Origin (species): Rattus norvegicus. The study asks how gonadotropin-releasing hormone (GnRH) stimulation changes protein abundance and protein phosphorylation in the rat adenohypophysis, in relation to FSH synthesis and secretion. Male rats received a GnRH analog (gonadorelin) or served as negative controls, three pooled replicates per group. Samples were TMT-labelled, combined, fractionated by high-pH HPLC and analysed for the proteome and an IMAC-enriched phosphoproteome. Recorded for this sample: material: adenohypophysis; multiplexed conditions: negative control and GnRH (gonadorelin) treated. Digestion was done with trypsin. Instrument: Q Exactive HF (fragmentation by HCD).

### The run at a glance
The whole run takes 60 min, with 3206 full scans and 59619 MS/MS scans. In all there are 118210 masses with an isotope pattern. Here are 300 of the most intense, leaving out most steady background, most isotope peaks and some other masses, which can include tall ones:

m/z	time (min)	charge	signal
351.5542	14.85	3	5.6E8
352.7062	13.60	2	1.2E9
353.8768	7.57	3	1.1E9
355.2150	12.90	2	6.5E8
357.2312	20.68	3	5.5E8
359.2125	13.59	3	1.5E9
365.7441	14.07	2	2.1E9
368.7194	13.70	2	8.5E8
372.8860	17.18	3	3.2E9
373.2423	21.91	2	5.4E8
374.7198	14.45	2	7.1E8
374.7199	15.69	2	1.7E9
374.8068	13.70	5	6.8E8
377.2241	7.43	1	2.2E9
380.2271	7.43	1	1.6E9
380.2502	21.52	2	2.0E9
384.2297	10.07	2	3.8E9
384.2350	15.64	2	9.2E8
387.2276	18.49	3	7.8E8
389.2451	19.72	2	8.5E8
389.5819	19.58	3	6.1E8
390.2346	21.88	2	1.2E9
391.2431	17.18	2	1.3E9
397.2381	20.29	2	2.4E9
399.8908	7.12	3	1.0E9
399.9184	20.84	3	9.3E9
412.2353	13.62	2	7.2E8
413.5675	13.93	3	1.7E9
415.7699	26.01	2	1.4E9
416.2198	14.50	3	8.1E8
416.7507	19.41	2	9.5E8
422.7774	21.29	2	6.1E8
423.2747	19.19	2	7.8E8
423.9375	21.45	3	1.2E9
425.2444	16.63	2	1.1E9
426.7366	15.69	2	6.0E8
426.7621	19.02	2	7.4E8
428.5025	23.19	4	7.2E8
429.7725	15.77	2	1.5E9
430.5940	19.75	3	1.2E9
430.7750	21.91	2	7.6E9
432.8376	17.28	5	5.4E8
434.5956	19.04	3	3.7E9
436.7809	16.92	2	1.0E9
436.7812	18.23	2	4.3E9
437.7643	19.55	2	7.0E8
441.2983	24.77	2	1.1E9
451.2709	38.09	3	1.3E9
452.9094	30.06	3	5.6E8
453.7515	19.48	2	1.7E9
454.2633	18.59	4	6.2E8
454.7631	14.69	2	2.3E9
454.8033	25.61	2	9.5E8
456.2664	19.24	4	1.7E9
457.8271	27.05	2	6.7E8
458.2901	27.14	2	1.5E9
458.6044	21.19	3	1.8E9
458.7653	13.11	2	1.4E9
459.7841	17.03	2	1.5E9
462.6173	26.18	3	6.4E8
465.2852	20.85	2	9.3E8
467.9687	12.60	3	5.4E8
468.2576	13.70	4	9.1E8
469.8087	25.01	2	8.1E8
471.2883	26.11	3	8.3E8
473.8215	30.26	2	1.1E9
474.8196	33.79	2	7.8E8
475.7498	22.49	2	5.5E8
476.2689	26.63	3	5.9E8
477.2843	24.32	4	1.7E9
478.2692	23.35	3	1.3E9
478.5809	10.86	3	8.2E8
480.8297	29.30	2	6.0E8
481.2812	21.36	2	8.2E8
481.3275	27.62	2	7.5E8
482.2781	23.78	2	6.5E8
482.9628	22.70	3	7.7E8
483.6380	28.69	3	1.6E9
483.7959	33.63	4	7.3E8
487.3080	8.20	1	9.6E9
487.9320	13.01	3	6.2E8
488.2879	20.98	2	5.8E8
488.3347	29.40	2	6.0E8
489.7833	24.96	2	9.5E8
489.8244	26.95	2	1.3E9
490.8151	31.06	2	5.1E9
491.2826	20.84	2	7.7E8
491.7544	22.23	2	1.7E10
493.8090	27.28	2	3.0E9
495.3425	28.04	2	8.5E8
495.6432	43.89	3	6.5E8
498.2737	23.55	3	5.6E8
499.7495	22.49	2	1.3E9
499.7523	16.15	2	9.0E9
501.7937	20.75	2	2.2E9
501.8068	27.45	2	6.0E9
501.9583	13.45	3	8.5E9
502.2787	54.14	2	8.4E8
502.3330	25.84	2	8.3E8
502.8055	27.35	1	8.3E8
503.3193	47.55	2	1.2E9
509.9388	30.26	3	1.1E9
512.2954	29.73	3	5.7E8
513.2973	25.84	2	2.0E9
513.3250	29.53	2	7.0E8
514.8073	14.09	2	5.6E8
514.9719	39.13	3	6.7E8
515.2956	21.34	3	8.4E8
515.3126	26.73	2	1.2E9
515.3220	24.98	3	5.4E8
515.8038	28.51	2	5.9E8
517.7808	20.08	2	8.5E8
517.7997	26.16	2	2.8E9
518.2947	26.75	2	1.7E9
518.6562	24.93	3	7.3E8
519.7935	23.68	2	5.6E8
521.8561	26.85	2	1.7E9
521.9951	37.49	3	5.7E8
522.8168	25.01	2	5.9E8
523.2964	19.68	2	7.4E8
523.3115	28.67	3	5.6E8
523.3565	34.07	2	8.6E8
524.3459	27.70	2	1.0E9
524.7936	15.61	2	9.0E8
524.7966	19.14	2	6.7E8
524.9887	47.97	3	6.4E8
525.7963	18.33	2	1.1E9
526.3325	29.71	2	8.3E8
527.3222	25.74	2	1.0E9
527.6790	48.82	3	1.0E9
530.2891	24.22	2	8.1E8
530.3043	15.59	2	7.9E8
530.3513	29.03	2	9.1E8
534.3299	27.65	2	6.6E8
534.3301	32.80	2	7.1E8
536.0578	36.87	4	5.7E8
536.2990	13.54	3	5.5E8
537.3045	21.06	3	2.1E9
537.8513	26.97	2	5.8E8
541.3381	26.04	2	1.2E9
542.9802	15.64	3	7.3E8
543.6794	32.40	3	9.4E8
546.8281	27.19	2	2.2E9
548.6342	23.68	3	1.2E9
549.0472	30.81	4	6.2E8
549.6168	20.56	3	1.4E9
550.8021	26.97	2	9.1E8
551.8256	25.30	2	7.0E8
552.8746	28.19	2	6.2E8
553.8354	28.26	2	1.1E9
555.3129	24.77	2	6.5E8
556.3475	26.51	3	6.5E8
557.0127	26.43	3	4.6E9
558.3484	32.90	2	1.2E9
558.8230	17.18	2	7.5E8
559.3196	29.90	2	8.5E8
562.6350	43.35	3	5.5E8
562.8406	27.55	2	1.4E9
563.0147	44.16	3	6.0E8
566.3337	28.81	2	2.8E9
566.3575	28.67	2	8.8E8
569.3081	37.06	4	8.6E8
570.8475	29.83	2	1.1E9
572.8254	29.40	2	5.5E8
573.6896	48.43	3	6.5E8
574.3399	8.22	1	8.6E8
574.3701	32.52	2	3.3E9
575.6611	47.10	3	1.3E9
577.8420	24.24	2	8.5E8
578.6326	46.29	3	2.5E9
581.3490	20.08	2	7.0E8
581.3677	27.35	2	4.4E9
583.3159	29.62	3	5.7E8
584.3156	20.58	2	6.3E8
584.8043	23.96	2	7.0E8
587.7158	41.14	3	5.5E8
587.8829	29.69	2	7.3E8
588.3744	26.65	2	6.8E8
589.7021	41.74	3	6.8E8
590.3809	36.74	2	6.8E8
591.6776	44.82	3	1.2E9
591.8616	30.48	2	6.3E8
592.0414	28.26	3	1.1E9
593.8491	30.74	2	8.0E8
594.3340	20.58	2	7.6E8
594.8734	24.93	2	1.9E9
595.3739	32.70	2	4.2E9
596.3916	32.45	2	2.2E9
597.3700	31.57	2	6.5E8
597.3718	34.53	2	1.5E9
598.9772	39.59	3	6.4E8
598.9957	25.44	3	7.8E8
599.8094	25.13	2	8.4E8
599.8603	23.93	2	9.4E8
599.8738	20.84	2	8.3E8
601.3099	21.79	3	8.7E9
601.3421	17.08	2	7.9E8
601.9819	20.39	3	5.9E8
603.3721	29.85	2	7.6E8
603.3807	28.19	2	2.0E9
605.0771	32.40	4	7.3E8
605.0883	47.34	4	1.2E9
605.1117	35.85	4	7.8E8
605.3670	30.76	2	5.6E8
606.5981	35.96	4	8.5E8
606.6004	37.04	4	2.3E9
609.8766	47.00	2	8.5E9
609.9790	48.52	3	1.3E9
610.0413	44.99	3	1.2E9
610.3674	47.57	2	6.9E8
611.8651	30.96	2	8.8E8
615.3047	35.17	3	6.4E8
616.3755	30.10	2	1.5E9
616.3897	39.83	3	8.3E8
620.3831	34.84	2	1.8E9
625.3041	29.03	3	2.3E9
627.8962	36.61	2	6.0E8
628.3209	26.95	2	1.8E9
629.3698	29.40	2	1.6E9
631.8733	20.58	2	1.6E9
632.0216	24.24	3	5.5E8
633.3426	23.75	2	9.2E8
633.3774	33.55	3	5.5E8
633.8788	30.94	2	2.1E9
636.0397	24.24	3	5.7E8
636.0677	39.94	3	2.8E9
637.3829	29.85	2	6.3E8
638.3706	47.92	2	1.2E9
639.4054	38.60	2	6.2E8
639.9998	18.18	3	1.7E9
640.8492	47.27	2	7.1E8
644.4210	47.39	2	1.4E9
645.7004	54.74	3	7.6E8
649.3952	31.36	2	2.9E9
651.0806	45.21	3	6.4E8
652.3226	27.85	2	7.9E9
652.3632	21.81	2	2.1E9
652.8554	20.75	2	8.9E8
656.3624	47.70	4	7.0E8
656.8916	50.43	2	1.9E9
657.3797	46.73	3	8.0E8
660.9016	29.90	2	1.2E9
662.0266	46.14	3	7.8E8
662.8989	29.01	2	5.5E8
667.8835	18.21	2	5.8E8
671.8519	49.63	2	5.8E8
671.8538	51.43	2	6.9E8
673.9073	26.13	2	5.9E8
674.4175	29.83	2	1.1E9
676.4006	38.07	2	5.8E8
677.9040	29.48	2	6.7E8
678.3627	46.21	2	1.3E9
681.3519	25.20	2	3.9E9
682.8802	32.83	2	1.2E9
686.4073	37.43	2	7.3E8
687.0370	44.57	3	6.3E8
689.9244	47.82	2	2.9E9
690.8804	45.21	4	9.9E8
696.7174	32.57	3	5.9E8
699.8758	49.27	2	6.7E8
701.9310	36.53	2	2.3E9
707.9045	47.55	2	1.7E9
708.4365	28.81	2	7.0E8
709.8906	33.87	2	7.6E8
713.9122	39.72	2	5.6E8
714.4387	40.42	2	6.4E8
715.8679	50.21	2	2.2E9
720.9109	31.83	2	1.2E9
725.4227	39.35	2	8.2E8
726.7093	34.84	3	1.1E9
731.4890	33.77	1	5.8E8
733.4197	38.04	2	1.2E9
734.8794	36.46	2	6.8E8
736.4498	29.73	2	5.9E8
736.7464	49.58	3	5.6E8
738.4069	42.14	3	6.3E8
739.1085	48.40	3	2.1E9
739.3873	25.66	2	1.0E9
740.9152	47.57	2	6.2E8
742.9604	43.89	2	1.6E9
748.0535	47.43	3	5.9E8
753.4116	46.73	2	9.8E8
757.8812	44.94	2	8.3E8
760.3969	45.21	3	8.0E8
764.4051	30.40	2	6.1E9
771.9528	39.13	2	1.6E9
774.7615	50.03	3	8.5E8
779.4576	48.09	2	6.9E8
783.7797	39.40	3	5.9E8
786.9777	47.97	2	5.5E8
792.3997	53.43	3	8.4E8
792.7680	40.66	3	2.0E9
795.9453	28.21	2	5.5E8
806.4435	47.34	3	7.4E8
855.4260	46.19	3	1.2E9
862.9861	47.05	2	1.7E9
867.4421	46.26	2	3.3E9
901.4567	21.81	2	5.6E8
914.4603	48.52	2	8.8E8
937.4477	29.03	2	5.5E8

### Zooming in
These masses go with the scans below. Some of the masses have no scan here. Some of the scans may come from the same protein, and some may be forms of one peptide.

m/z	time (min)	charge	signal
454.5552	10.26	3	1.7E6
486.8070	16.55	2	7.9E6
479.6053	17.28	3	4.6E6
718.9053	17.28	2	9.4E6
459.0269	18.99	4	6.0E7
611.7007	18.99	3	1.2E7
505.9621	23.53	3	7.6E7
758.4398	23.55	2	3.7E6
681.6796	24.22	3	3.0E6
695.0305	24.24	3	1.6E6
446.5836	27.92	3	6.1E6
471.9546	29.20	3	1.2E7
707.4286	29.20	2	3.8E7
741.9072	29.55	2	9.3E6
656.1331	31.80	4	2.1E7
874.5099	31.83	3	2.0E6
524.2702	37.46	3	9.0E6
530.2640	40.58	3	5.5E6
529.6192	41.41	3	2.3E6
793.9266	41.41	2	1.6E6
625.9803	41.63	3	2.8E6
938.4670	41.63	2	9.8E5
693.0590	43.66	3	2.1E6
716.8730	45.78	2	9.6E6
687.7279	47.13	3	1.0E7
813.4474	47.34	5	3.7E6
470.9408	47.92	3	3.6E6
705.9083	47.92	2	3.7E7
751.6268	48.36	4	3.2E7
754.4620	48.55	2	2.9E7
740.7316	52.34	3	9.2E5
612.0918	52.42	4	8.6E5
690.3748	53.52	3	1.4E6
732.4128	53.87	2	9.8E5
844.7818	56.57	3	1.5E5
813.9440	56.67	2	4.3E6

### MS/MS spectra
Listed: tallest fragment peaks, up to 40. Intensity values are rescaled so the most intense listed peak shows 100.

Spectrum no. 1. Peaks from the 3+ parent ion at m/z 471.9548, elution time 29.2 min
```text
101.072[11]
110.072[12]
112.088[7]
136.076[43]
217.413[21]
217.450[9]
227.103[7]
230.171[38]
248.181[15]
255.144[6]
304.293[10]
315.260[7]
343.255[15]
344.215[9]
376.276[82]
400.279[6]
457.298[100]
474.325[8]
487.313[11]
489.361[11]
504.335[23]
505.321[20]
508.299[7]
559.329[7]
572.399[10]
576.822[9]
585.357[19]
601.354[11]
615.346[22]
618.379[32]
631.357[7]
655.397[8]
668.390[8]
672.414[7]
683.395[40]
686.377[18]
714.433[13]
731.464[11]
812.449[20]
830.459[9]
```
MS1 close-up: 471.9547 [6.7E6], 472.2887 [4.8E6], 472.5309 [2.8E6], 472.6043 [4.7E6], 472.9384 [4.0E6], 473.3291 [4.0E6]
Putative peptide: (tmt)-INPELNQK(tmt) 99%
Peak assignments: 101.072 = immonium Q, 227.103 = int. PE, 230.171 = tag ion, 315.260 = a_1, 343.255 = b_1, 376.276 = y_1, 457.298 = b_2, 487.313 = y_2-NH3, 504.335 = y_2, 601.354 = y_3-NH3, 618.379 = y_3, 655.397 = a_4, 683.395 = b_4, 714.433 = y_4-NH3, 731.464 = y_4

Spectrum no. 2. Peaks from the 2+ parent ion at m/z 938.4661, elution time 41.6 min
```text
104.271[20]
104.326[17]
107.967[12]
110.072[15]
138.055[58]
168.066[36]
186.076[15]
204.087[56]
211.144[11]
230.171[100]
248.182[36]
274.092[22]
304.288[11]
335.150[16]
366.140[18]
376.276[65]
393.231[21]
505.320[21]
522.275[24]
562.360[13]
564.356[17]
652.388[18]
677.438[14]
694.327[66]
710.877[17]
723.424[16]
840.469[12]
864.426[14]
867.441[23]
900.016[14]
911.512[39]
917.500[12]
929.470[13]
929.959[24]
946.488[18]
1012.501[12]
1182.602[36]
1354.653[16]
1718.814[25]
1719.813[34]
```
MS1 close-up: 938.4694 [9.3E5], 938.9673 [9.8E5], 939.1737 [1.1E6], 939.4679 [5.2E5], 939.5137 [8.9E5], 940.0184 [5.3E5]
Putative peptide: (tmt)-YEGDGIC(cam)EAFEK(tmt) 99%
Peak assignments: 230.171 = tag ion, 376.276 = y_1, 393.231 = b_1, 505.320 = y_2, 522.275 = b_2, 652.388 = y_3, 694.327 = b_4, 723.424 = y_4, 864.426 = b_6, 929.470 = precursor-H2O²⁺, 929.959 = precursor-NH3²⁺, 1012.501 = y_6, 1182.602 = y_8, 1354.653 = y_10

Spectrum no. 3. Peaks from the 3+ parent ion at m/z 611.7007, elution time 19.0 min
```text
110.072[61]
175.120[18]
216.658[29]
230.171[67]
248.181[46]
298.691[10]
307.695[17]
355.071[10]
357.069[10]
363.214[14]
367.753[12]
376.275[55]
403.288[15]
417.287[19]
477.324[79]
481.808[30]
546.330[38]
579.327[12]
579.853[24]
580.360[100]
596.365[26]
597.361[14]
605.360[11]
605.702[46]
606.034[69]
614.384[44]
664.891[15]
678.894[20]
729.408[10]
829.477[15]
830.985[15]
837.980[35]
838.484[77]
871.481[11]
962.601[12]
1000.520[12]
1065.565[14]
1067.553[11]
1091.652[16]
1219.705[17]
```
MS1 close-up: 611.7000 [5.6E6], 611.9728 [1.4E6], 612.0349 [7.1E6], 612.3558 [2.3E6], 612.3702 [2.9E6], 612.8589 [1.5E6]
Putative peptide: (tmt)-K(tmt)FVEEQHTK(tmt) 99%
Peak assignments: 110.072 = immonium H, 230.171 = tag ion, 298.691 = y_3-H2O²⁺, 307.695 = y_3²⁺, 363.214 = y_4-NH3²⁺, 367.753 = b_2²⁺, 376.275 = y_1, 417.287 = b_3²⁺, 477.324 = y_2, 481.808 = b_4²⁺, 546.330 = b_5²⁺, 596.365 = y_3-H2O, 597.361 = y_3-NH3, 605.702 = precursor-H2O³⁺, 606.034 = precursor-H2O³⁺+i, 614.384 = y_3, 678.894 = b_7²⁺, 729.408 = b_8²⁺, 871.481 = y_5, 962.601 = b_4, 1000.520 = y_6, 1091.652 = b_5, 1219.705 = b_6

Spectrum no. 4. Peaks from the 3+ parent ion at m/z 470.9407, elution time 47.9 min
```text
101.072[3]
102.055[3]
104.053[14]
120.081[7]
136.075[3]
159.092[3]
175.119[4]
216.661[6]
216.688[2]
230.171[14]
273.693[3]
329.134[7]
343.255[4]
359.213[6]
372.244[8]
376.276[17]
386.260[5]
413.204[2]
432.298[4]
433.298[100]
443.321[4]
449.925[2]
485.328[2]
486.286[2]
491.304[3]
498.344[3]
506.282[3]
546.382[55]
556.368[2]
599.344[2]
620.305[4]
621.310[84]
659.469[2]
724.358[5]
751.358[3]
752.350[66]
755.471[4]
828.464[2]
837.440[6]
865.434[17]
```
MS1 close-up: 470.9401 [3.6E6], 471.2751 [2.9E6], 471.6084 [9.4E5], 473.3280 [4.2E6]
Putative peptide: (tmt)-EFDMILGK(tmt) 99%
Peak assignments: 102.055 = immonium E, 104.053 = immonium M, 120.081 = immonium F, 230.171 = tag ion, 273.693 = y_3²⁺, 359.213 = b_1, 376.276 = y_1, 433.298 = y_2, 506.282 = b_2, 546.382 = y_3, 621.310 = b_3, 659.469 = y_4, 724.358 = a_4, 752.350 = b_4, 837.440 = a_5, 865.434 = b_5

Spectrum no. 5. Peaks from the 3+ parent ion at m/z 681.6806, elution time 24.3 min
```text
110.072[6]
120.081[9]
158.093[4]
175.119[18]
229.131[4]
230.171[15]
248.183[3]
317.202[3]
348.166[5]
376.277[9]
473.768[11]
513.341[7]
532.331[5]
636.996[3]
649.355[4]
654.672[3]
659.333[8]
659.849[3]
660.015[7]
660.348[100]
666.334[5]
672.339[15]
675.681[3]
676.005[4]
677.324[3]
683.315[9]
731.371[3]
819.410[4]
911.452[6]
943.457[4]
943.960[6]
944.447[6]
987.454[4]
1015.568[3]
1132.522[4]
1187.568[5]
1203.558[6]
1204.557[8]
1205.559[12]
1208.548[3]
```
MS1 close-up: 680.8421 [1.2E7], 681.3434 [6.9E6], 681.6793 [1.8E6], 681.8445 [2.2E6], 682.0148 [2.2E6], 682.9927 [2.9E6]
Putative peptide: (tmt)-DEK(tmt)DSQGENM(ox)FLR 90%
Peak assignments: 120.081 = immonium F, 158.093 = y_1-NH3, 175.119 = y_1, 230.171 = tag ion, 317.202 = a_1, 473.768 = b_4²⁺, 660.348 = precursor-CH4SO³⁺, 675.681 = precursor-H2O³⁺, 676.005 = precursor-NH3³⁺, 731.371 = b_9²⁺

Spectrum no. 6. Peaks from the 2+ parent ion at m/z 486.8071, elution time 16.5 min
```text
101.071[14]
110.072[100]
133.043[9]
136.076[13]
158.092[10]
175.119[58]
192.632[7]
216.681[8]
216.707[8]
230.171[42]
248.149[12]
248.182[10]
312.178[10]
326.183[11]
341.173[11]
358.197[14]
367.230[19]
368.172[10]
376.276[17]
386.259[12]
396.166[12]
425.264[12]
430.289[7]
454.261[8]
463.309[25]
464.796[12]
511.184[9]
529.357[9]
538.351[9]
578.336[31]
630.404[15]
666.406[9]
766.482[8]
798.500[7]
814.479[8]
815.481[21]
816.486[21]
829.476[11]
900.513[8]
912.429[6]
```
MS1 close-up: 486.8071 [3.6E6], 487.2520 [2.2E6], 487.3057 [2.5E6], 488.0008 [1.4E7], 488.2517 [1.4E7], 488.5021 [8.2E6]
Putative peptide: (tmt)-TVVTPAR 95%
Peak assignments: 158.092 = y_1-NH3, 175.119 = y_1, 230.171 = tag ion, 326.183 = y_3-NH3, 430.289 = b_2, 529.357 = b_3, 630.404 = b_4, 798.500 = b_6

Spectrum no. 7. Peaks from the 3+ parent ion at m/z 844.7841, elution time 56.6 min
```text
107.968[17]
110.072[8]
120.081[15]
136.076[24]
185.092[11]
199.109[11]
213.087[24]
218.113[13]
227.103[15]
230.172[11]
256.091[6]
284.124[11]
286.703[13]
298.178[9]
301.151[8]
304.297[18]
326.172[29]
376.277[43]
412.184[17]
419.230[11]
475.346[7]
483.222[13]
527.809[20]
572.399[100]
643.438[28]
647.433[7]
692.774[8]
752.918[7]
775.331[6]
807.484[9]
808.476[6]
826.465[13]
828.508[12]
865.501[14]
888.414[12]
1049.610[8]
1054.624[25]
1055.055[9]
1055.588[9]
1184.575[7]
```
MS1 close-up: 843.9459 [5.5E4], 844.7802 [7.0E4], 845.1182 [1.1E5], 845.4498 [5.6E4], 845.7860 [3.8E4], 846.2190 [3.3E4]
Putative peptide: DGTVLC(cam)ELINSLYPEGQAPVK(tmt) 90%
Peak assignments: 136.076 = immonium Y, 199.109 = int. PE-CO, 227.103 = int. PE, 230.172 = tag ion, 256.091 = b_3-H2O, 284.124 = int. PEG, 286.703 = y_3²⁺, 376.277 = y_1, 412.184 = int. PEGQ, 475.346 = y_2, 483.222 = int. PEGQA, 527.809 = y_8²⁺, 572.399 = y_3, 643.438 = y_4, 775.331 = b_7, 888.414 = b_8, 1184.575 = b_11-H2O

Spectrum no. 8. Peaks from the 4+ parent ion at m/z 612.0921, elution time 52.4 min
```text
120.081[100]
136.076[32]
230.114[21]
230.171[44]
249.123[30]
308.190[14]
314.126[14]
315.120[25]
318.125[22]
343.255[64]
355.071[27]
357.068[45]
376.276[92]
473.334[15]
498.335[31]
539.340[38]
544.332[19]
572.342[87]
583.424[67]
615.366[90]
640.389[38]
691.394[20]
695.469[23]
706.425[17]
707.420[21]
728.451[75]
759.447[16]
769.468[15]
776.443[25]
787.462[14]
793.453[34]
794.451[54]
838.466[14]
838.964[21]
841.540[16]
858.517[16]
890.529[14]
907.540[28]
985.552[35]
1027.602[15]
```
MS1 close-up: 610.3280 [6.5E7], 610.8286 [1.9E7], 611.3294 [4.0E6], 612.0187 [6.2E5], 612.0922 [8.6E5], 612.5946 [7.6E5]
Putative peptide: (tmt)-SVQALIADFQGTPTFTYK(tmt) 99%
Peak assignments: 120.081 = immonium F, 136.076 = immonium Y, 230.171 = tag ion, 249.123 = int. TF, 376.276 = y_1, 539.340 = y_2, 544.332 = b_3, 615.366 = b_4, 640.389 = y_3, 728.451 = b_5, 787.462 = y_4, 841.540 = b_6, 985.552 = y_6, 1027.602 = b_8

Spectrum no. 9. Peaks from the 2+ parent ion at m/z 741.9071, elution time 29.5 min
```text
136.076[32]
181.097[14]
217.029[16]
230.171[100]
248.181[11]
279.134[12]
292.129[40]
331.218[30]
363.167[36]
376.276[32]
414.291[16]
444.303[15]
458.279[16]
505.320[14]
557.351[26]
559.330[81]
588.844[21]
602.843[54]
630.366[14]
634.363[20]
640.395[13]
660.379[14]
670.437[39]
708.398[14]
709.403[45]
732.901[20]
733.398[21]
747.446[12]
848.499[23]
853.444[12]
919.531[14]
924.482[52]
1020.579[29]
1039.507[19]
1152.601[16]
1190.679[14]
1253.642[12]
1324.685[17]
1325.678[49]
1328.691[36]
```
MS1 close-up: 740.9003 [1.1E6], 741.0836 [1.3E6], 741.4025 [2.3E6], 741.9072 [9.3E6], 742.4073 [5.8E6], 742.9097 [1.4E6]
Putative peptide: (tmt)-TIDAGC(cam)K(tmt)PY 98%
Peak assignments: 136.076 = immonium Y, 230.171 = tag ion, 279.134 = y_2, 331.218 = b_1, 444.303 = b_2, 559.330 = b_3, 602.843 = b_7²⁺, 630.366 = b_4, 732.901 = precursor-H2O²⁺, 733.398 = precursor-NH3²⁺, 853.444 = y_5, 924.482 = y_6, 1039.507 = y_7, 1152.601 = y_8

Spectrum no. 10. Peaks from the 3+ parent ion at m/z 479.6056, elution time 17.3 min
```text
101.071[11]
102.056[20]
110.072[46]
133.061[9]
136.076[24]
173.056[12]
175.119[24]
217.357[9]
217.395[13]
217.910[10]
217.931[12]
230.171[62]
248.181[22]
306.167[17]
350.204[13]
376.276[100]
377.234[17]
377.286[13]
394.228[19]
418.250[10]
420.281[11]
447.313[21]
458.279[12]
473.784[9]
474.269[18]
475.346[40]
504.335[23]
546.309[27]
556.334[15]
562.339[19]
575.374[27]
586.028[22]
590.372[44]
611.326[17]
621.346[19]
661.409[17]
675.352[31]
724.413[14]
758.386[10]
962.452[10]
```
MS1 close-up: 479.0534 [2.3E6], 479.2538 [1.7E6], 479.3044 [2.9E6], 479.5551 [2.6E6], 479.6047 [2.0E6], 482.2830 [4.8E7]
Putative peptide: (tmt)-TSQETADVK(tmt) 99%
Peak assignments: 101.071 = immonium Q, 102.056 = immonium E, 230.171 = tag ion, 376.276 = y_1, 418.250 = b_2, 475.346 = y_2, 546.309 = b_3, 590.372 = y_3, 661.409 = y_4, 675.352 = b_4, 758.386 = b_5-H2O

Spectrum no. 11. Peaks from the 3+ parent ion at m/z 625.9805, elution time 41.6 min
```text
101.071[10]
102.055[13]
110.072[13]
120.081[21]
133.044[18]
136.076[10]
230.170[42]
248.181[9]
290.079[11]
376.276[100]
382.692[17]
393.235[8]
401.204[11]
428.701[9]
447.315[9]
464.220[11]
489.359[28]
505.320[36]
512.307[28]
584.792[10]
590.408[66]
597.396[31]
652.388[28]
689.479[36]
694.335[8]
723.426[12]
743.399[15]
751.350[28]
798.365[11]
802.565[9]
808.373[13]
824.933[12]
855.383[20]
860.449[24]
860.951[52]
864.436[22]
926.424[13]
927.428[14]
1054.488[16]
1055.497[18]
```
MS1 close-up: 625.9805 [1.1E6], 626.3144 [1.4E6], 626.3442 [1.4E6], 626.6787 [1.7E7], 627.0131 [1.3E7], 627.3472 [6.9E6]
The same neutral mass as scan 2, at another charge and at about the same time. Shared peaks include scan 2's b_1, b_6, y_1, y_2, y_3 and y_4.
Putative peptide: (tmt)-YEGDGIC(cam)EAFEK(tmt) 99%
Peak assignments: 102.055 = immonium E, 120.081 = immonium F, 133.044 = immonium C(cam), 136.076 = immonium Y, 230.170 = tag ion, 376.276 = y_1, 393.235 = b_1, 505.320 = y_2, 652.388 = y_3, 723.426 = y_4, 751.350 = b_5, 864.436 = b_6

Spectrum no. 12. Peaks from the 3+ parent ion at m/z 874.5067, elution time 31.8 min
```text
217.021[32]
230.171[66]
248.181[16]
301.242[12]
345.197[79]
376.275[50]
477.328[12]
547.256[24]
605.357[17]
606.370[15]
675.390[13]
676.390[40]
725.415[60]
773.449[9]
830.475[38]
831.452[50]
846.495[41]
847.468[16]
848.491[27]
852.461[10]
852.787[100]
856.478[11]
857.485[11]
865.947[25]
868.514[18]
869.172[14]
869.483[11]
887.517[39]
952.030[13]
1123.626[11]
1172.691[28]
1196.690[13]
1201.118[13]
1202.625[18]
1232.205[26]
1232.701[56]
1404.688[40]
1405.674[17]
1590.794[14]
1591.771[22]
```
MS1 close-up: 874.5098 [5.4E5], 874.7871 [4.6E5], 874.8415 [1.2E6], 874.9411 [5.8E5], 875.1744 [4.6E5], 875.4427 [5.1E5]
Putative peptide: (tmt)-K(tmt)IEEVDK(tmt)EDEITEK(tmt) 90%
Peak assignments: 230.171 = tag ion, 376.275 = y_1, 606.370 = y_3, 725.415 = y_8²⁺, 830.475 = y_5-H2O, 831.452 = y_5-NH3, 848.491 = y_5, 868.514 = precursor-H2O³⁺, 887.517 = b_9²⁺, 952.030 = b_10²⁺, 1123.626 = b_13²⁺, 1172.691 = b_6

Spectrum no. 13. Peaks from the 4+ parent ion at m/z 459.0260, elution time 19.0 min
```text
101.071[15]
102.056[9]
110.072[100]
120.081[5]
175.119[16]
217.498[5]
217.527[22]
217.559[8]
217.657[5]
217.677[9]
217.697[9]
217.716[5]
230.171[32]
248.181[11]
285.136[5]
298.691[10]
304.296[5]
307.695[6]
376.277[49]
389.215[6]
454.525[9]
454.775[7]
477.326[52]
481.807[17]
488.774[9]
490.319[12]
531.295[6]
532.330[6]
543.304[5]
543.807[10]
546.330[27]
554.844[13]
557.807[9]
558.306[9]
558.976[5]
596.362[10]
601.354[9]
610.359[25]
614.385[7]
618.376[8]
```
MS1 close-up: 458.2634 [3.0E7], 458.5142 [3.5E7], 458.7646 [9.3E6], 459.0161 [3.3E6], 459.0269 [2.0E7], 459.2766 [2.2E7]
The same neutral mass as scan 3, at another charge and at about the same time. The peaks in common include scan 3's b_4²⁺, b_5²⁺, y_1, y_2, y_3 and y_3²⁺.
Putative peptide: (tmt)-K(tmt)FVEEQHTK(tmt) 95%
Peak assignments: 101.071 = immonium Q, 102.056 = immonium E, 110.072 = immonium H, 120.081 = immonium F, 230.171 = tag ion, 298.691 = y_3-H2O²⁺, 307.695 = y_3²⁺, 376.277 = y_1, 454.525 = precursor-H2O⁴⁺, 454.775 = precursor-NH3⁴⁺, 477.326 = y_2, 481.807 = b_4²⁺, 546.330 = b_5²⁺, 601.354 = b_6-H2O²⁺, 610.359 = b_6²⁺, 614.385 = y_3

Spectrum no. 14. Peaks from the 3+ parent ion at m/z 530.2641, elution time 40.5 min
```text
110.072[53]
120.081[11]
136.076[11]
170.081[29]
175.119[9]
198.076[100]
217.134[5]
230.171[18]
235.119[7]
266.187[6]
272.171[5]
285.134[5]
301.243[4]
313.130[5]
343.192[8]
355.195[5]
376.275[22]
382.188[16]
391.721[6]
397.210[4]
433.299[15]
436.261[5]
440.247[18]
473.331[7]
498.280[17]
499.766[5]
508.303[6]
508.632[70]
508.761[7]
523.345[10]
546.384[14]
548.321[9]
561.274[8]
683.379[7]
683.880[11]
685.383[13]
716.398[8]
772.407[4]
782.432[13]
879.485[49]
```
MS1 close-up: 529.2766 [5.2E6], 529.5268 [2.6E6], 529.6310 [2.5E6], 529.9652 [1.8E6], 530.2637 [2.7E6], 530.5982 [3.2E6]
Putative peptide: unknown

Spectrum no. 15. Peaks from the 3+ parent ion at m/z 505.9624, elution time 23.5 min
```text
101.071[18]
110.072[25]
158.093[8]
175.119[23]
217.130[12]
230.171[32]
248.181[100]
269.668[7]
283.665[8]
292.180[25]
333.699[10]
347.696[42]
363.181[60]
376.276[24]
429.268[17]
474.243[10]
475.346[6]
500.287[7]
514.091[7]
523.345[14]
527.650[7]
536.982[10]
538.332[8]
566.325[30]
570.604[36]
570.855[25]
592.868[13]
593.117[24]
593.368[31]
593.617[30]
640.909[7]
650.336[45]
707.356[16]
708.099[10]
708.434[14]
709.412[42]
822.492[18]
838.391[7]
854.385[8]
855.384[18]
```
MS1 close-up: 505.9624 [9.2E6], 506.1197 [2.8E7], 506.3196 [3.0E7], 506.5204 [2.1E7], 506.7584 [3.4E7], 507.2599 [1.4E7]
Putative peptide: (tmt)-AQHQLGEFK(tmt) 99%
Peak assignments: 101.071 = immonium Q, 110.072 = immonium H, 230.171 = tag ion, 283.665 = b_3²⁺, 347.696 = b_4²⁺, 376.276 = y_1, 429.268 = b_2, 500.287 = precursor-NH3³⁺, 523.345 = y_2, 538.332 = a_3, 566.325 = b_3, 709.412 = y_4, 822.492 = y_5

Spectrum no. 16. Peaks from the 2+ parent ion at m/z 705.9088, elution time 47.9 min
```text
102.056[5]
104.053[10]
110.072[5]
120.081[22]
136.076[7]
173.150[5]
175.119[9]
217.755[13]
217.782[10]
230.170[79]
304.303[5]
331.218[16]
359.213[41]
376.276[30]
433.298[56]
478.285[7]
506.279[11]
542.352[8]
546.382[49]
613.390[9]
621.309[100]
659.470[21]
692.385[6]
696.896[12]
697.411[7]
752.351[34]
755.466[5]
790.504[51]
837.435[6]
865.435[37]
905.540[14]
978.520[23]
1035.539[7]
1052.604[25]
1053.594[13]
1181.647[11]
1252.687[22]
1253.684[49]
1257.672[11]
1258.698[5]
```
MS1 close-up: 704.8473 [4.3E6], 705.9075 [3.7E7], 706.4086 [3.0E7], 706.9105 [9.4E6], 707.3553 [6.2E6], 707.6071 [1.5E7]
Same neutral mass as scan 4, in a different charge state and at about the same time. Shared peaks include scan 4's b_2, b_3, b_4, b_5, y_1, y_2, y_3 and y_4.
Putative peptide: (tmt)-EFDMILGK(tmt) 99%
Peak assignments: 102.056 = immonium E, 104.053 = immonium M, 120.081 = immonium F, 230.170 = tag ion, 331.218 = a_1, 359.213 = b_1, 376.276 = y_1, 433.298 = y_2, 478.285 = a_2, 506.279 = b_2, 546.382 = y_3, 621.309 = b_3, 659.470 = y_4, 696.896 = precursor-H2O²⁺, 752.351 = b_4, 790.504 = y_5, 837.435 = a_5, 865.435 = b_5, 905.540 = y_6, 978.520 = b_6, 1035.539 = b_7, 1052.604 = y_7

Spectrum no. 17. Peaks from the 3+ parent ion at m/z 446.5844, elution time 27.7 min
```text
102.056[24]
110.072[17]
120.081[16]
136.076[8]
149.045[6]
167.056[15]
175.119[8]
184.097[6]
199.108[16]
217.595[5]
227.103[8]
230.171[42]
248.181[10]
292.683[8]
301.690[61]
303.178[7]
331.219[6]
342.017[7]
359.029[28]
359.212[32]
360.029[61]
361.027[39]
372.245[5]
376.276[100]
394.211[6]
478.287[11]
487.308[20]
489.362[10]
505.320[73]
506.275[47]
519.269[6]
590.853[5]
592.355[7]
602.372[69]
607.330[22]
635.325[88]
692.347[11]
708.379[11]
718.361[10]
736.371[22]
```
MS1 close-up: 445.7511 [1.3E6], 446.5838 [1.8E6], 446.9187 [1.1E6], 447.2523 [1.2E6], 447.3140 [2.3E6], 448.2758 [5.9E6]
Putative peptide: (tmt)-EFETPEK(tmt) 99%
Peak assignments: 102.056 = immonium E, 120.081 = immonium F, 199.108 = int. TP, 227.103 = int. PE, 230.171 = tag ion, 292.683 = y_3-H2O²⁺, 301.690 = y_3²⁺, 331.219 = a_1, 359.212 = b_1, 376.276 = y_1, 478.287 = a_2, 487.308 = y_2-H2O, 505.320 = y_2, 602.372 = y_3, 607.330 = a_3, 635.325 = b_3, 708.379 = a_4, 718.361 = b_4-H2O, 736.371 = b_4

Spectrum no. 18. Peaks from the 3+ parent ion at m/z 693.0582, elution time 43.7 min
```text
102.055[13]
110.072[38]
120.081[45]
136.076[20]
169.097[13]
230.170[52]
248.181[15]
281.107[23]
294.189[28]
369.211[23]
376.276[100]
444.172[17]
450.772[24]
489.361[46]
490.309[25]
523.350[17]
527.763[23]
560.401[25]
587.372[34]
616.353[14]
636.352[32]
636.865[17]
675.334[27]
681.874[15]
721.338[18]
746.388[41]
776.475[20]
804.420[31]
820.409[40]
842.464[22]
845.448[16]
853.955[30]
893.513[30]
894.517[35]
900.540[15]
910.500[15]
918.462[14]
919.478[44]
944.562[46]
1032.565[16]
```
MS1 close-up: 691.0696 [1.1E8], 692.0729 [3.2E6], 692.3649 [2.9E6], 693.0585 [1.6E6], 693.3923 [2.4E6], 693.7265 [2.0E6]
Putative peptide: (tmt)-QM(ox)TDVVLTPATDALK(tmt) 99%
Peak assignments: 230.170 = tag ion, 376.276 = y_1, 489.361 = y_2, 560.401 = y_3, 721.338 = b_4, 776.475 = y_5, 820.409 = b_5, 919.478 = b_6, 944.562 = y_7, 1032.565 = b_7

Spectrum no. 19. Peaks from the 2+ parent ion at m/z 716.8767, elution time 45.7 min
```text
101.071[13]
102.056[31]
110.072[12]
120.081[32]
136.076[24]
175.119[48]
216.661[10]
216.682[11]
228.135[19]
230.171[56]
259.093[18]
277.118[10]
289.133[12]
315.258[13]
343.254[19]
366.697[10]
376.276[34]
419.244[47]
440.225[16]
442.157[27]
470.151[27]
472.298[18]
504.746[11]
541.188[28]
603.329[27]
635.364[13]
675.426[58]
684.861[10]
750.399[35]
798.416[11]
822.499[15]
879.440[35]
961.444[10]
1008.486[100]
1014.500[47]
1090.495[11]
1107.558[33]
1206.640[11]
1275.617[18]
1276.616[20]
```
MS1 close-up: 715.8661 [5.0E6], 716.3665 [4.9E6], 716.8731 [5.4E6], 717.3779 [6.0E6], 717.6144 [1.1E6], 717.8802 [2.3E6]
Putative peptide: (tmt)-LEYYTDIMR 90%
Peak assignments: 102.056 = immonium E, 136.076 = immonium Y, 175.119 = y_1, 230.171 = tag ion, 289.133 = y_2-NH3, 315.258 = a_1, 343.254 = b_1, 419.244 = y_3, 472.298 = b_2, 635.364 = b_3, 798.416 = b_4, 961.444 = y_7, 1014.500 = b_6, 1090.495 = y_8

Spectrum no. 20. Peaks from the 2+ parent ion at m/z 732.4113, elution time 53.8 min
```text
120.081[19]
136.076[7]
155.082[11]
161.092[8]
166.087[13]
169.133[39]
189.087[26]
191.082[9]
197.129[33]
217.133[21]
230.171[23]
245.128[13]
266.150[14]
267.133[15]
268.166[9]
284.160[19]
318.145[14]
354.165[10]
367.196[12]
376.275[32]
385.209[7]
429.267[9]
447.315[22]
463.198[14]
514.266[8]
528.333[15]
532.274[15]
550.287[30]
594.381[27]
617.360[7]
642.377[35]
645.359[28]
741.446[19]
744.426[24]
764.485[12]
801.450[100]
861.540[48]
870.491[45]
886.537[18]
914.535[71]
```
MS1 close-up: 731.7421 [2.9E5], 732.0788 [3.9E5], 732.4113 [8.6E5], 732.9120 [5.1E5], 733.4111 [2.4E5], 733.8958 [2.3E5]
Putative peptide: (tmt)-NMGLVGIPVSTF 99%
Peak assignments: 120.081 = immonium F, 166.087 = y_1, 230.171 = tag ion, 266.150 = int. PVS-H2O, 267.133 = y_2, 268.166 = int. GIP, 284.160 = int. PVS, 354.165 = y_3, 385.209 = int. PVST, 514.266 = b_3-H2O, 532.274 = b_3, 550.287 = y_5, 617.360 = a_4, 645.359 = b_4, 744.426 = b_5, 801.450 = b_6, 886.537 = a_7, 914.535 = b_7

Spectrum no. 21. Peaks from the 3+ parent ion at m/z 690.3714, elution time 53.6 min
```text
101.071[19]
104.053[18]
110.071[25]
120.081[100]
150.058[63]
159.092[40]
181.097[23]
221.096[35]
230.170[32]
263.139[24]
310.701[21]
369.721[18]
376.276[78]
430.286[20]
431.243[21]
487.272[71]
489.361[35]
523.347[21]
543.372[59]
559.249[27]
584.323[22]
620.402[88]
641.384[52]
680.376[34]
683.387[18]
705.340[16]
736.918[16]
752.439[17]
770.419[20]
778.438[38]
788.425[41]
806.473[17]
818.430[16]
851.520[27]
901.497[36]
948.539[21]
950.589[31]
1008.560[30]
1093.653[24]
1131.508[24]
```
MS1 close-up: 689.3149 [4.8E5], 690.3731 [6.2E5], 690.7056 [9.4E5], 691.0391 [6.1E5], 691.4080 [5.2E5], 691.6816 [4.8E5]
Putative peptide: (tmt)-AADPVSPLLHELTFQAM 99%
Peak assignments: 101.071 = immonium Q, 104.053 = immonium M, 110.071 = immonium H, 120.081 = immonium F, 150.058 = y_1, 221.096 = y_2, 230.170 = tag ion, 487.272 = b_3, 584.323 = b_4, 680.376 = b_11²⁺, 683.387 = b_5, 736.918 = b_12²⁺, 770.419 = b_6, 778.438 = b_13-H2O²⁺, 1093.653 = b_9

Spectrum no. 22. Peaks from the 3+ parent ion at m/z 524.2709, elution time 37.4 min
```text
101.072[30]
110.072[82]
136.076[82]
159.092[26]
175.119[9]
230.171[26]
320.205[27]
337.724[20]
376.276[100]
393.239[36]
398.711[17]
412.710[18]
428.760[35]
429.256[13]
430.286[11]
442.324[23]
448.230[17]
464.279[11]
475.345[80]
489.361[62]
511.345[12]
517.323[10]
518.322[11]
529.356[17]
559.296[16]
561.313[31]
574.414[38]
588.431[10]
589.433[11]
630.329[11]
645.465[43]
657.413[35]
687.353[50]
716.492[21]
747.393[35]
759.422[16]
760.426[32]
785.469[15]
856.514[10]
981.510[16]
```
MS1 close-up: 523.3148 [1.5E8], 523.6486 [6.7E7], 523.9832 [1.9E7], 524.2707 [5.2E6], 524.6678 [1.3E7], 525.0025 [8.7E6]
Putative peptide: (tmt)-AEEAGHWLWSR 99%
Peak assignments: 110.072 = immonium H, 159.092 = immonium W, 175.119 = y_1, 230.171 = tag ion, 412.710 = b_6²⁺, 448.230 = y_3, 559.296 = b_3, 561.313 = y_4, 630.329 = b_4, 687.353 = b_5, 747.393 = y_5
Likely also present: (tmt)-VLSQQAAAVVK(tmt), charge 3, m/z 524.67; its peaks: 376.276 = y_1, 442.324 = b_2, 475.345 = y_2, 529.356 = b_3, 574.414 = y_3, 657.413 = b_4, 716.492 = y_5, 785.469 = b_5, 856.514 = b_6

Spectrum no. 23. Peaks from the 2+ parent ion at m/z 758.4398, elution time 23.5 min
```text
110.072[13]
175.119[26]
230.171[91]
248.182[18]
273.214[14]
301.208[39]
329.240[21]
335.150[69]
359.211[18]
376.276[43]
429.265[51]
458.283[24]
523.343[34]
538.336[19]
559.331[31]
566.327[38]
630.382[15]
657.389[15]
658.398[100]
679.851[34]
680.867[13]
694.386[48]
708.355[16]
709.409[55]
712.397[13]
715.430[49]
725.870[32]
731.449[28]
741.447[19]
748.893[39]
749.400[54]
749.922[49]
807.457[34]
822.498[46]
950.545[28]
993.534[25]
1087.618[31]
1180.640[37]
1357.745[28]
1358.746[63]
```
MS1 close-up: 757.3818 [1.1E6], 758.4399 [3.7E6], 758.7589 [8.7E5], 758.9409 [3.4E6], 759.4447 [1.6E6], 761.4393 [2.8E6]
The same neutral mass as scan 15, in a different charge state and at about the same time. Shared peaks include that scan's b_2, b_3, y_1, y_2, y_4 and y_5.
Putative peptide: (tmt)-AQHQLGEFK(tmt) 99%
Peak assignments: 110.072 = immonium H, 230.171 = tag ion, 273.214 = a_1, 301.208 = b_1, 376.276 = y_1, 429.265 = b_2, 523.343 = y_2, 538.336 = a_3, 566.327 = b_3, 694.386 = b_4, 709.409 = y_4, 749.922 = precursor-NH3²⁺, 807.457 = b_5, 822.498 = y_5, 950.545 = y_6, 993.534 = b_7, 1087.618 = y_7

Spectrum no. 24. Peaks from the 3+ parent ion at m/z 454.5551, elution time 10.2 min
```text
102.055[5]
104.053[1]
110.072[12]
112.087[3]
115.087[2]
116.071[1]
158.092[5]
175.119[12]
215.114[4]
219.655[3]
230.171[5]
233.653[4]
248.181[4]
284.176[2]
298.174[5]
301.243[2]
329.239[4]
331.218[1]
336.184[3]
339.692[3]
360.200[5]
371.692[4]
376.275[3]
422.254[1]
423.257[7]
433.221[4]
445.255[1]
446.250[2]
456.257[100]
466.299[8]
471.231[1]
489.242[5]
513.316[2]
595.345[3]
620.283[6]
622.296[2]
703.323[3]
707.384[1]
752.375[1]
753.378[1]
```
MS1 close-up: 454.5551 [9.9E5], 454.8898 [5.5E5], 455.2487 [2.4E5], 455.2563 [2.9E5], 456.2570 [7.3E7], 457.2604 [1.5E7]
Putative peptide: (tmt)-VHEM(ox)MEANR 99%
Peak assignments: 102.055 = immonium E, 104.053 = immonium M, 110.072 = immonium H, 112.087 = immonium R-NH3, 158.092 = y_1-NH3, 175.119 = y_1, 230.171 = tag ion, 233.653 = b_2²⁺, 298.174 = b_3²⁺, 301.243 = a_1, 329.239 = b_1, 360.200 = y_3, 371.692 = b_4²⁺, 433.221 = precursor-CH4SO³⁺, 466.299 = b_2, 471.231 = y_4-H2O, 489.242 = y_4, 595.345 = b_3, 620.283 = y_5, 703.323 = y_6-CH4SO

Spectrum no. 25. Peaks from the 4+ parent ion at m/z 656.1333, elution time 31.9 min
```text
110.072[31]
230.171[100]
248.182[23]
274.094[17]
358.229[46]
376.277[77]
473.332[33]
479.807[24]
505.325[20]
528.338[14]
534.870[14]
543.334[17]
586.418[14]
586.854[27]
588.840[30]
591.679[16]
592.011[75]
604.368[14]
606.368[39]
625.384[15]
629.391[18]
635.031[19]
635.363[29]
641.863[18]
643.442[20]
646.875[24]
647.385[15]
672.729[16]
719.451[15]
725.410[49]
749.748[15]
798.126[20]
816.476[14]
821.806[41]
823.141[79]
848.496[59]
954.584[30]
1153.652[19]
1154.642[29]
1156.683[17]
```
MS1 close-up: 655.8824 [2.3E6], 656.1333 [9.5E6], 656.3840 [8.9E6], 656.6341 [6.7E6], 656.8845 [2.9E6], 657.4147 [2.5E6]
The same neutral mass as scan 12, at another charge and at about the same time. The peaks in common include scan 12's y_1, y_3, y_5 and y_8²⁺.
Putative peptide: (tmt)-K(tmt)IEEVDK(tmt)EDEITEK(tmt) 99%
Peak assignments: 230.171 = tag ion, 376.277 = y_1, 479.807 = b_4²⁺, 505.325 = y_2, 586.854 = b_6²⁺, 592.011 = b_9³⁺, 606.368 = y_3, 635.031 = b_10³⁺, 635.363 = b_10³⁺+i, 672.729 = b_11³⁺, 719.451 = y_4, 725.410 = y_8²⁺, 848.496 = y_5

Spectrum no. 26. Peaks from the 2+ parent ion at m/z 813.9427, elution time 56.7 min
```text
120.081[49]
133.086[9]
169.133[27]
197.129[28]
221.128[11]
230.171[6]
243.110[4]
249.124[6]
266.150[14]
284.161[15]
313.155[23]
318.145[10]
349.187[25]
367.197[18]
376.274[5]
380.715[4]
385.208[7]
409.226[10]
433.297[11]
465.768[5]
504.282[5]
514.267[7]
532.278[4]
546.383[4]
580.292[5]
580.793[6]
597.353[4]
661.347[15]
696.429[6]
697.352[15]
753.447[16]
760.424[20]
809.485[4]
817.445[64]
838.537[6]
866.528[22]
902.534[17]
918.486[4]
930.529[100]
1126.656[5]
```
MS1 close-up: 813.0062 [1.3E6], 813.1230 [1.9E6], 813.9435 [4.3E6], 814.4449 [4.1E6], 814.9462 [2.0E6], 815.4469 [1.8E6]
Putative peptide: (tmt)-NM(ox)GLVGIPVSTFF 99%
Peak assignments: 120.081 = immonium F, 169.133 = int. PV-CO, 197.129 = int. PV, 221.128 = int. TF-CO, 230.171 = tag ion, 249.124 = int. TF, 266.150 = int. PVS-H2O, 284.161 = int. PVS, 313.155 = y_2, 385.208 = int. PVST, 532.278 = int. PVSTF, 597.353 = b_4-CH4SO, 696.429 = b_5-CH4SO, 697.352 = y_6, 753.447 = b_6-CH4SO, 760.424 = b_5, 817.445 = b_6, 866.528 = b_7-CH4SO, 902.534 = a_7, 930.529 = b_7, 1126.656 = b_9

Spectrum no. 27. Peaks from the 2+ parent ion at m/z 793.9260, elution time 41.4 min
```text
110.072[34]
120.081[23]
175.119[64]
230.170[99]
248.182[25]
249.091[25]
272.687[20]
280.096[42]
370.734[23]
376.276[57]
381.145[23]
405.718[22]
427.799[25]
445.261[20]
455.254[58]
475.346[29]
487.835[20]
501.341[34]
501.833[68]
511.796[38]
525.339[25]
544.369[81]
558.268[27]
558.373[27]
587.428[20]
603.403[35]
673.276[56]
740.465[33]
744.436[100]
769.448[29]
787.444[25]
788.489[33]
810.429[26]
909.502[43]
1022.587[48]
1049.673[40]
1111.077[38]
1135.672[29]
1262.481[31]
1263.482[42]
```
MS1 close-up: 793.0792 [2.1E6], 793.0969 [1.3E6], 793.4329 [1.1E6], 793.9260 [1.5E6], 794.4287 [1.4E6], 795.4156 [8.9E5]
Putative peptide: (tmt)-HNLSEVLLATM(ox)N 99%
Peak assignments: 110.072 = immonium H, 230.170 = tag ion, 280.096 = y_2, 381.145 = y_3, 455.254 = b_6²⁺, 511.796 = b_7²⁺, 810.429 = b_5, 909.502 = b_6, 1022.587 = b_7, 1135.672 = b_8

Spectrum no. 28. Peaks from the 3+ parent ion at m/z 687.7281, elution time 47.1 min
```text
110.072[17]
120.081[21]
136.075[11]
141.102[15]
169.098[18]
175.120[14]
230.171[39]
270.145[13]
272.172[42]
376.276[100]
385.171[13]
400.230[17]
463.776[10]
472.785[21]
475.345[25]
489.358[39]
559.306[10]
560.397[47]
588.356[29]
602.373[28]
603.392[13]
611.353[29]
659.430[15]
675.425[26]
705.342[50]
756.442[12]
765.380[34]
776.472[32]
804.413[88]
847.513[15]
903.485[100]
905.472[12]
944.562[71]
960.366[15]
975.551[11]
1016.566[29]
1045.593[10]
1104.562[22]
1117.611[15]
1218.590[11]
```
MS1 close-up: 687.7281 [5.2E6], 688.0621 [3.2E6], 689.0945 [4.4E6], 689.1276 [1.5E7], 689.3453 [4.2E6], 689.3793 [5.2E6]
Relative to scan 18, the neutral mass is about 15.99 Da lighter. Shared peaks include that scan's y_1, y_2, y_3, y_5 and y_7. Shifted by that mass: that scan's b_4 to 705.342, b_5 to 804.413, b_6 to 903.485, b_7 to 1016.566.
Putative peptide: (tmt)-QMTDVVLTPATDALK(tmt) 99%
Peak assignments: 141.102 = int. PA-CO, 169.098 = int. PA, 230.171 = tag ion, 270.145 = int. TPA, 376.276 = y_1, 385.171 = int. PATD, 463.776 = y_7-H2O²⁺, 472.785 = y_7²⁺, 489.358 = y_2, 560.397 = y_3, 675.425 = y_4, 705.342 = b_4, 776.472 = y_5, 804.413 = b_5, 847.513 = y_6, 903.485 = b_6, 944.562 = y_7, 1016.566 = b_7, 1117.611 = b_8

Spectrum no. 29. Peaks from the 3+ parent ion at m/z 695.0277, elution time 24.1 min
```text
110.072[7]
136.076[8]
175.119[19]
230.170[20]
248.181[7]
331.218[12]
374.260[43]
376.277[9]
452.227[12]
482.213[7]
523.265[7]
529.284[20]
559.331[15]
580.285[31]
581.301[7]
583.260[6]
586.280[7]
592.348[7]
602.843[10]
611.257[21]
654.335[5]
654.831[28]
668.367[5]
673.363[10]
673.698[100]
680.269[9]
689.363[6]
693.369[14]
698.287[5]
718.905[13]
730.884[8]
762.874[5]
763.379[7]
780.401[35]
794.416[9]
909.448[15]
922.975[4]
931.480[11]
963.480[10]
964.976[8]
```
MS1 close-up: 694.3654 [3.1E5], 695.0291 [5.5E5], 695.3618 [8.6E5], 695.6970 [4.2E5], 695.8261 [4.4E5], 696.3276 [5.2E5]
Compared with scan 9, this peptide measures about 600.26 Da heavier. The peaks in common include scan 9's b_1, b_3 and b_7²⁺.
Putative peptide: (tmt)-TIDAGC(cam)K(tmt)PYM(ox)APER 90%
Peak assignments: 136.076 = immonium Y, 175.119 = y_1, 230.170 = tag ion, 331.218 = b_1, 559.331 = b_3, 602.843 = b_7²⁺, 673.698 = precursor-CH4SO³⁺, 730.884 = y_11-CH4SO²⁺, 762.874 = y_11²⁺, 763.379 = y_11²⁺+i

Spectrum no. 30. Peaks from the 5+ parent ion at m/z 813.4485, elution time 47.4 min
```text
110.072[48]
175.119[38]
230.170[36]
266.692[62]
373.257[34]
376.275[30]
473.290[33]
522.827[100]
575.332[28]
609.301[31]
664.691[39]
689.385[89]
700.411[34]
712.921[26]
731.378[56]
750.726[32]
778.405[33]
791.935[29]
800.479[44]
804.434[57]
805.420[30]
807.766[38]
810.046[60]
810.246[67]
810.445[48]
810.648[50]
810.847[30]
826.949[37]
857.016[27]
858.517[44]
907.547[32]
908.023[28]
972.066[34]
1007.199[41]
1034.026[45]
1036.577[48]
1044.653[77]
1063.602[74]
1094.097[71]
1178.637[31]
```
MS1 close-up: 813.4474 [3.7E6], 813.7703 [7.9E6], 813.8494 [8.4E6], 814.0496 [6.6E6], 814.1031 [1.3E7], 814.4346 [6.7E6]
Putative peptide: (tmt)-K(tmt)SEAAVPPWVESHDEETIQQQILALSADK(tmt)R 90%
Peak assignments: 110.072 = immonium H, 175.119 = y_1, 230.170 = tag ion, 266.692 = y_2²⁺, 473.290 = b_5²⁺, 522.827 = b_6²⁺, 609.301 = int. PPWVE, 664.691 = b_14³⁺, 712.921 = b_9²⁺, 750.726 = b_16³⁺, 800.479 = y_12²⁺, 804.434 = y_19³⁺, 810.046 = precursor-NH3⁵⁺, 810.246 = precursor-NH3⁵⁺+i, 810.445 = precursor-NH3⁵⁺+2i, 810.648 = precursor-NH3⁵⁺+3i, 857.016 = y_13²⁺, 907.547 = y_14²⁺, 972.066 = y_15²⁺, 1007.199 = y_24³⁺, 1036.577 = y_16²⁺, 1044.653 = b_6, 1094.097 = y_17²⁺

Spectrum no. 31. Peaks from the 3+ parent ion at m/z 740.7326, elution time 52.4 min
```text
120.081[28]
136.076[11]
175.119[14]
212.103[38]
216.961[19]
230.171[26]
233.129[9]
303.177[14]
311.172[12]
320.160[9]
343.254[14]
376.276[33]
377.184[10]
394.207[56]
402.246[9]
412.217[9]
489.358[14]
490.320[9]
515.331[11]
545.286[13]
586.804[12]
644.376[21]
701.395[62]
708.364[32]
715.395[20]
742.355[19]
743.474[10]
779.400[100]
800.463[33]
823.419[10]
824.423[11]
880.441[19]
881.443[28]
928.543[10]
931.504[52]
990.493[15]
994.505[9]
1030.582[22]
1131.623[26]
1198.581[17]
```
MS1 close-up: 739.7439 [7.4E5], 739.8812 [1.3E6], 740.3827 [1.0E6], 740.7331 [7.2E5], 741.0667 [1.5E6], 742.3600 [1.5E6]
Putative peptide: (tmt)-M(ox)M(ox)AIAPNVTVMVGELVGAR 99%
Peak assignments: 175.119 = y_1, 212.103 = int. PN, 230.171 = tag ion, 303.177 = y_3, 311.172 = int. PNV, 402.246 = y_4, 412.217 = int. PNVT, 515.331 = y_5, 644.376 = y_6, 701.395 = y_7, 708.364 = b_4, 779.400 = b_5, 800.463 = y_8, 931.504 = y_9, 990.493 = b_7, 1030.582 = y_10, 1131.623 = y_11

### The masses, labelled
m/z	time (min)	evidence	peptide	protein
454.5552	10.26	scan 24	(tmt)-VHEM(ox)MEANR	Plxnb2
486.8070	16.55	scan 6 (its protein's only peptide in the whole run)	(tmt)-TVVTPAR	Lypla2 (rests on one peptide)
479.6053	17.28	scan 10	(tmt)-TSQETADVK(tmt)	Nup93
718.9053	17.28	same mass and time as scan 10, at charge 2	(tmt)-TSQETADVK(tmt)	Nup93
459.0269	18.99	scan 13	(tmt)-K(tmt)FVEEQHTK(tmt)	Syap1
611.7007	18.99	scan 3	(tmt)-K(tmt)FVEEQHTK(tmt)	Syap1
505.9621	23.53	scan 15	(tmt)-AQHQLGEFK(tmt)	Nup93
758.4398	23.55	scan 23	(tmt)-AQHQLGEFK(tmt)	Nup93
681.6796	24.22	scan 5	(tmt)-DEK(tmt)DSQGENM(ox)FLR	Nup93
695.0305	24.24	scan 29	(tmt)-TIDAGC(cam)K(tmt)PYM(ox)APER	Map2k6
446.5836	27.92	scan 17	(tmt)-EFETPEK(tmt)	Nop58
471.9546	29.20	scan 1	(tmt)-INPELNQK(tmt)	Map2k6
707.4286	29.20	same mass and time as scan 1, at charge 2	(tmt)-INPELNQK(tmt)	Map2k6
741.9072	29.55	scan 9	(tmt)-TIDAGC(cam)K(tmt)PY	Map2k6
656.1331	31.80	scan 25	(tmt)-K(tmt)IEEVDK(tmt)EDEITEK(tmt)	Nop58
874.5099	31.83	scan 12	(tmt)-K(tmt)IEEVDK(tmt)EDEITEK(tmt)	Nop58
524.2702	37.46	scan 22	(tmt)-AEEAGHWLWSR	Plxnb2
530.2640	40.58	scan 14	unlabelled	-
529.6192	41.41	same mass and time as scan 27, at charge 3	(tmt)-HNLSEVLLATM(ox)N	Nup93
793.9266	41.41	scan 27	(tmt)-HNLSEVLLATM(ox)N	Nup93
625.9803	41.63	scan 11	(tmt)-YEGDGIC(cam)EAFEK(tmt)	Pappa2
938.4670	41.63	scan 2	(tmt)-YEGDGIC(cam)EAFEK(tmt)	Pappa2
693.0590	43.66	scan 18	(tmt)-QM(ox)TDVVLTPATDALK(tmt)	Nup93
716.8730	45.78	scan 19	(tmt)-LEYYTDIMR	Plxnb2
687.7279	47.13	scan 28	(tmt)-QMTDVVLTPATDALK(tmt)	Nup93
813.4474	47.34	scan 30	(tmt)-K(tmt)SEAAVPPWVESHDEETIQQQILALSADK(tmt)R	Syap1
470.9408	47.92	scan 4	(tmt)-EFDMILGK(tmt)	Nup93
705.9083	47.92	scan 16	(tmt)-EFDMILGK(tmt)	Nup93
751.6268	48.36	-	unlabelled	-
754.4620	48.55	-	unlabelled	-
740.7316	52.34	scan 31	(tmt)-M(ox)M(ox)AIAPNVTVMVGELVGAR	Nop58
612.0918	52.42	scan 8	(tmt)-SVQALIADFQGTPTFTYK(tmt)	Stxbp2
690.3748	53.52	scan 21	(tmt)-AADPVSPLLHELTFQAM	Stxbp2
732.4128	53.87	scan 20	(tmt)-NMGLVGIPVSTF	Kyat1
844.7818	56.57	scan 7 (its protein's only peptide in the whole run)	DGTVLC(cam)ELINSLYPEGQAPVK(tmt)	Tagln2 (rests on one peptide)
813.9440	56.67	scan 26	(tmt)-NM(ox)GLVGIPVSTFF	Kyat1

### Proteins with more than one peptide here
- Scans 1, 9 and 29: 3 peptides of mitogen-activated protein kinase kinase (Map2k6, A0ABK0M3C5). These scans cover residues 212-233 of its 335 residues.
- Scans 3, 13 and 30: 2 peptides of Synapse-associated protein 1 (Syap1, A6K2N4). These scans cover residues 119-157 of its 360 residues.
- Scans 4, 5, 10, 15, 16, 18, 23, 27 and 28: 6 peptides of Nuclear pore complex protein Nup93 (Nup93, Q66HC5). These scans cover residues 51-59, 229-243, 341-349, 556-568, 579-586 and 743-754 of its 819 residues.
- Scans 8 and 21: 2 peptides of Syntaxin-binding protein 2 (Stxbp2, Q62753). These scans cover residues 83-100 and 236-252 of its 594 residues.
- Scans 12, 17, 25 and 31: 3 peptides of Nucleolar protein 58 (Nop58, Q9QZ86). These scans cover residues 31-37, 279-297 and 444-457 of its 534 residues.
- Scans 19, 22 and 24: 3 peptides of Plexin-B2 (Plxnb2, A6K7K6). These scans cover residues 320-328, 506-516 and 1365-1373 of its 1841 residues.
- Scans 20 and 26: 2 peptides of Kynurenine--oxoglutarate transaminase 1 (Kyat1, Q08415). These scans cover residues 373-385 of its 423 residues.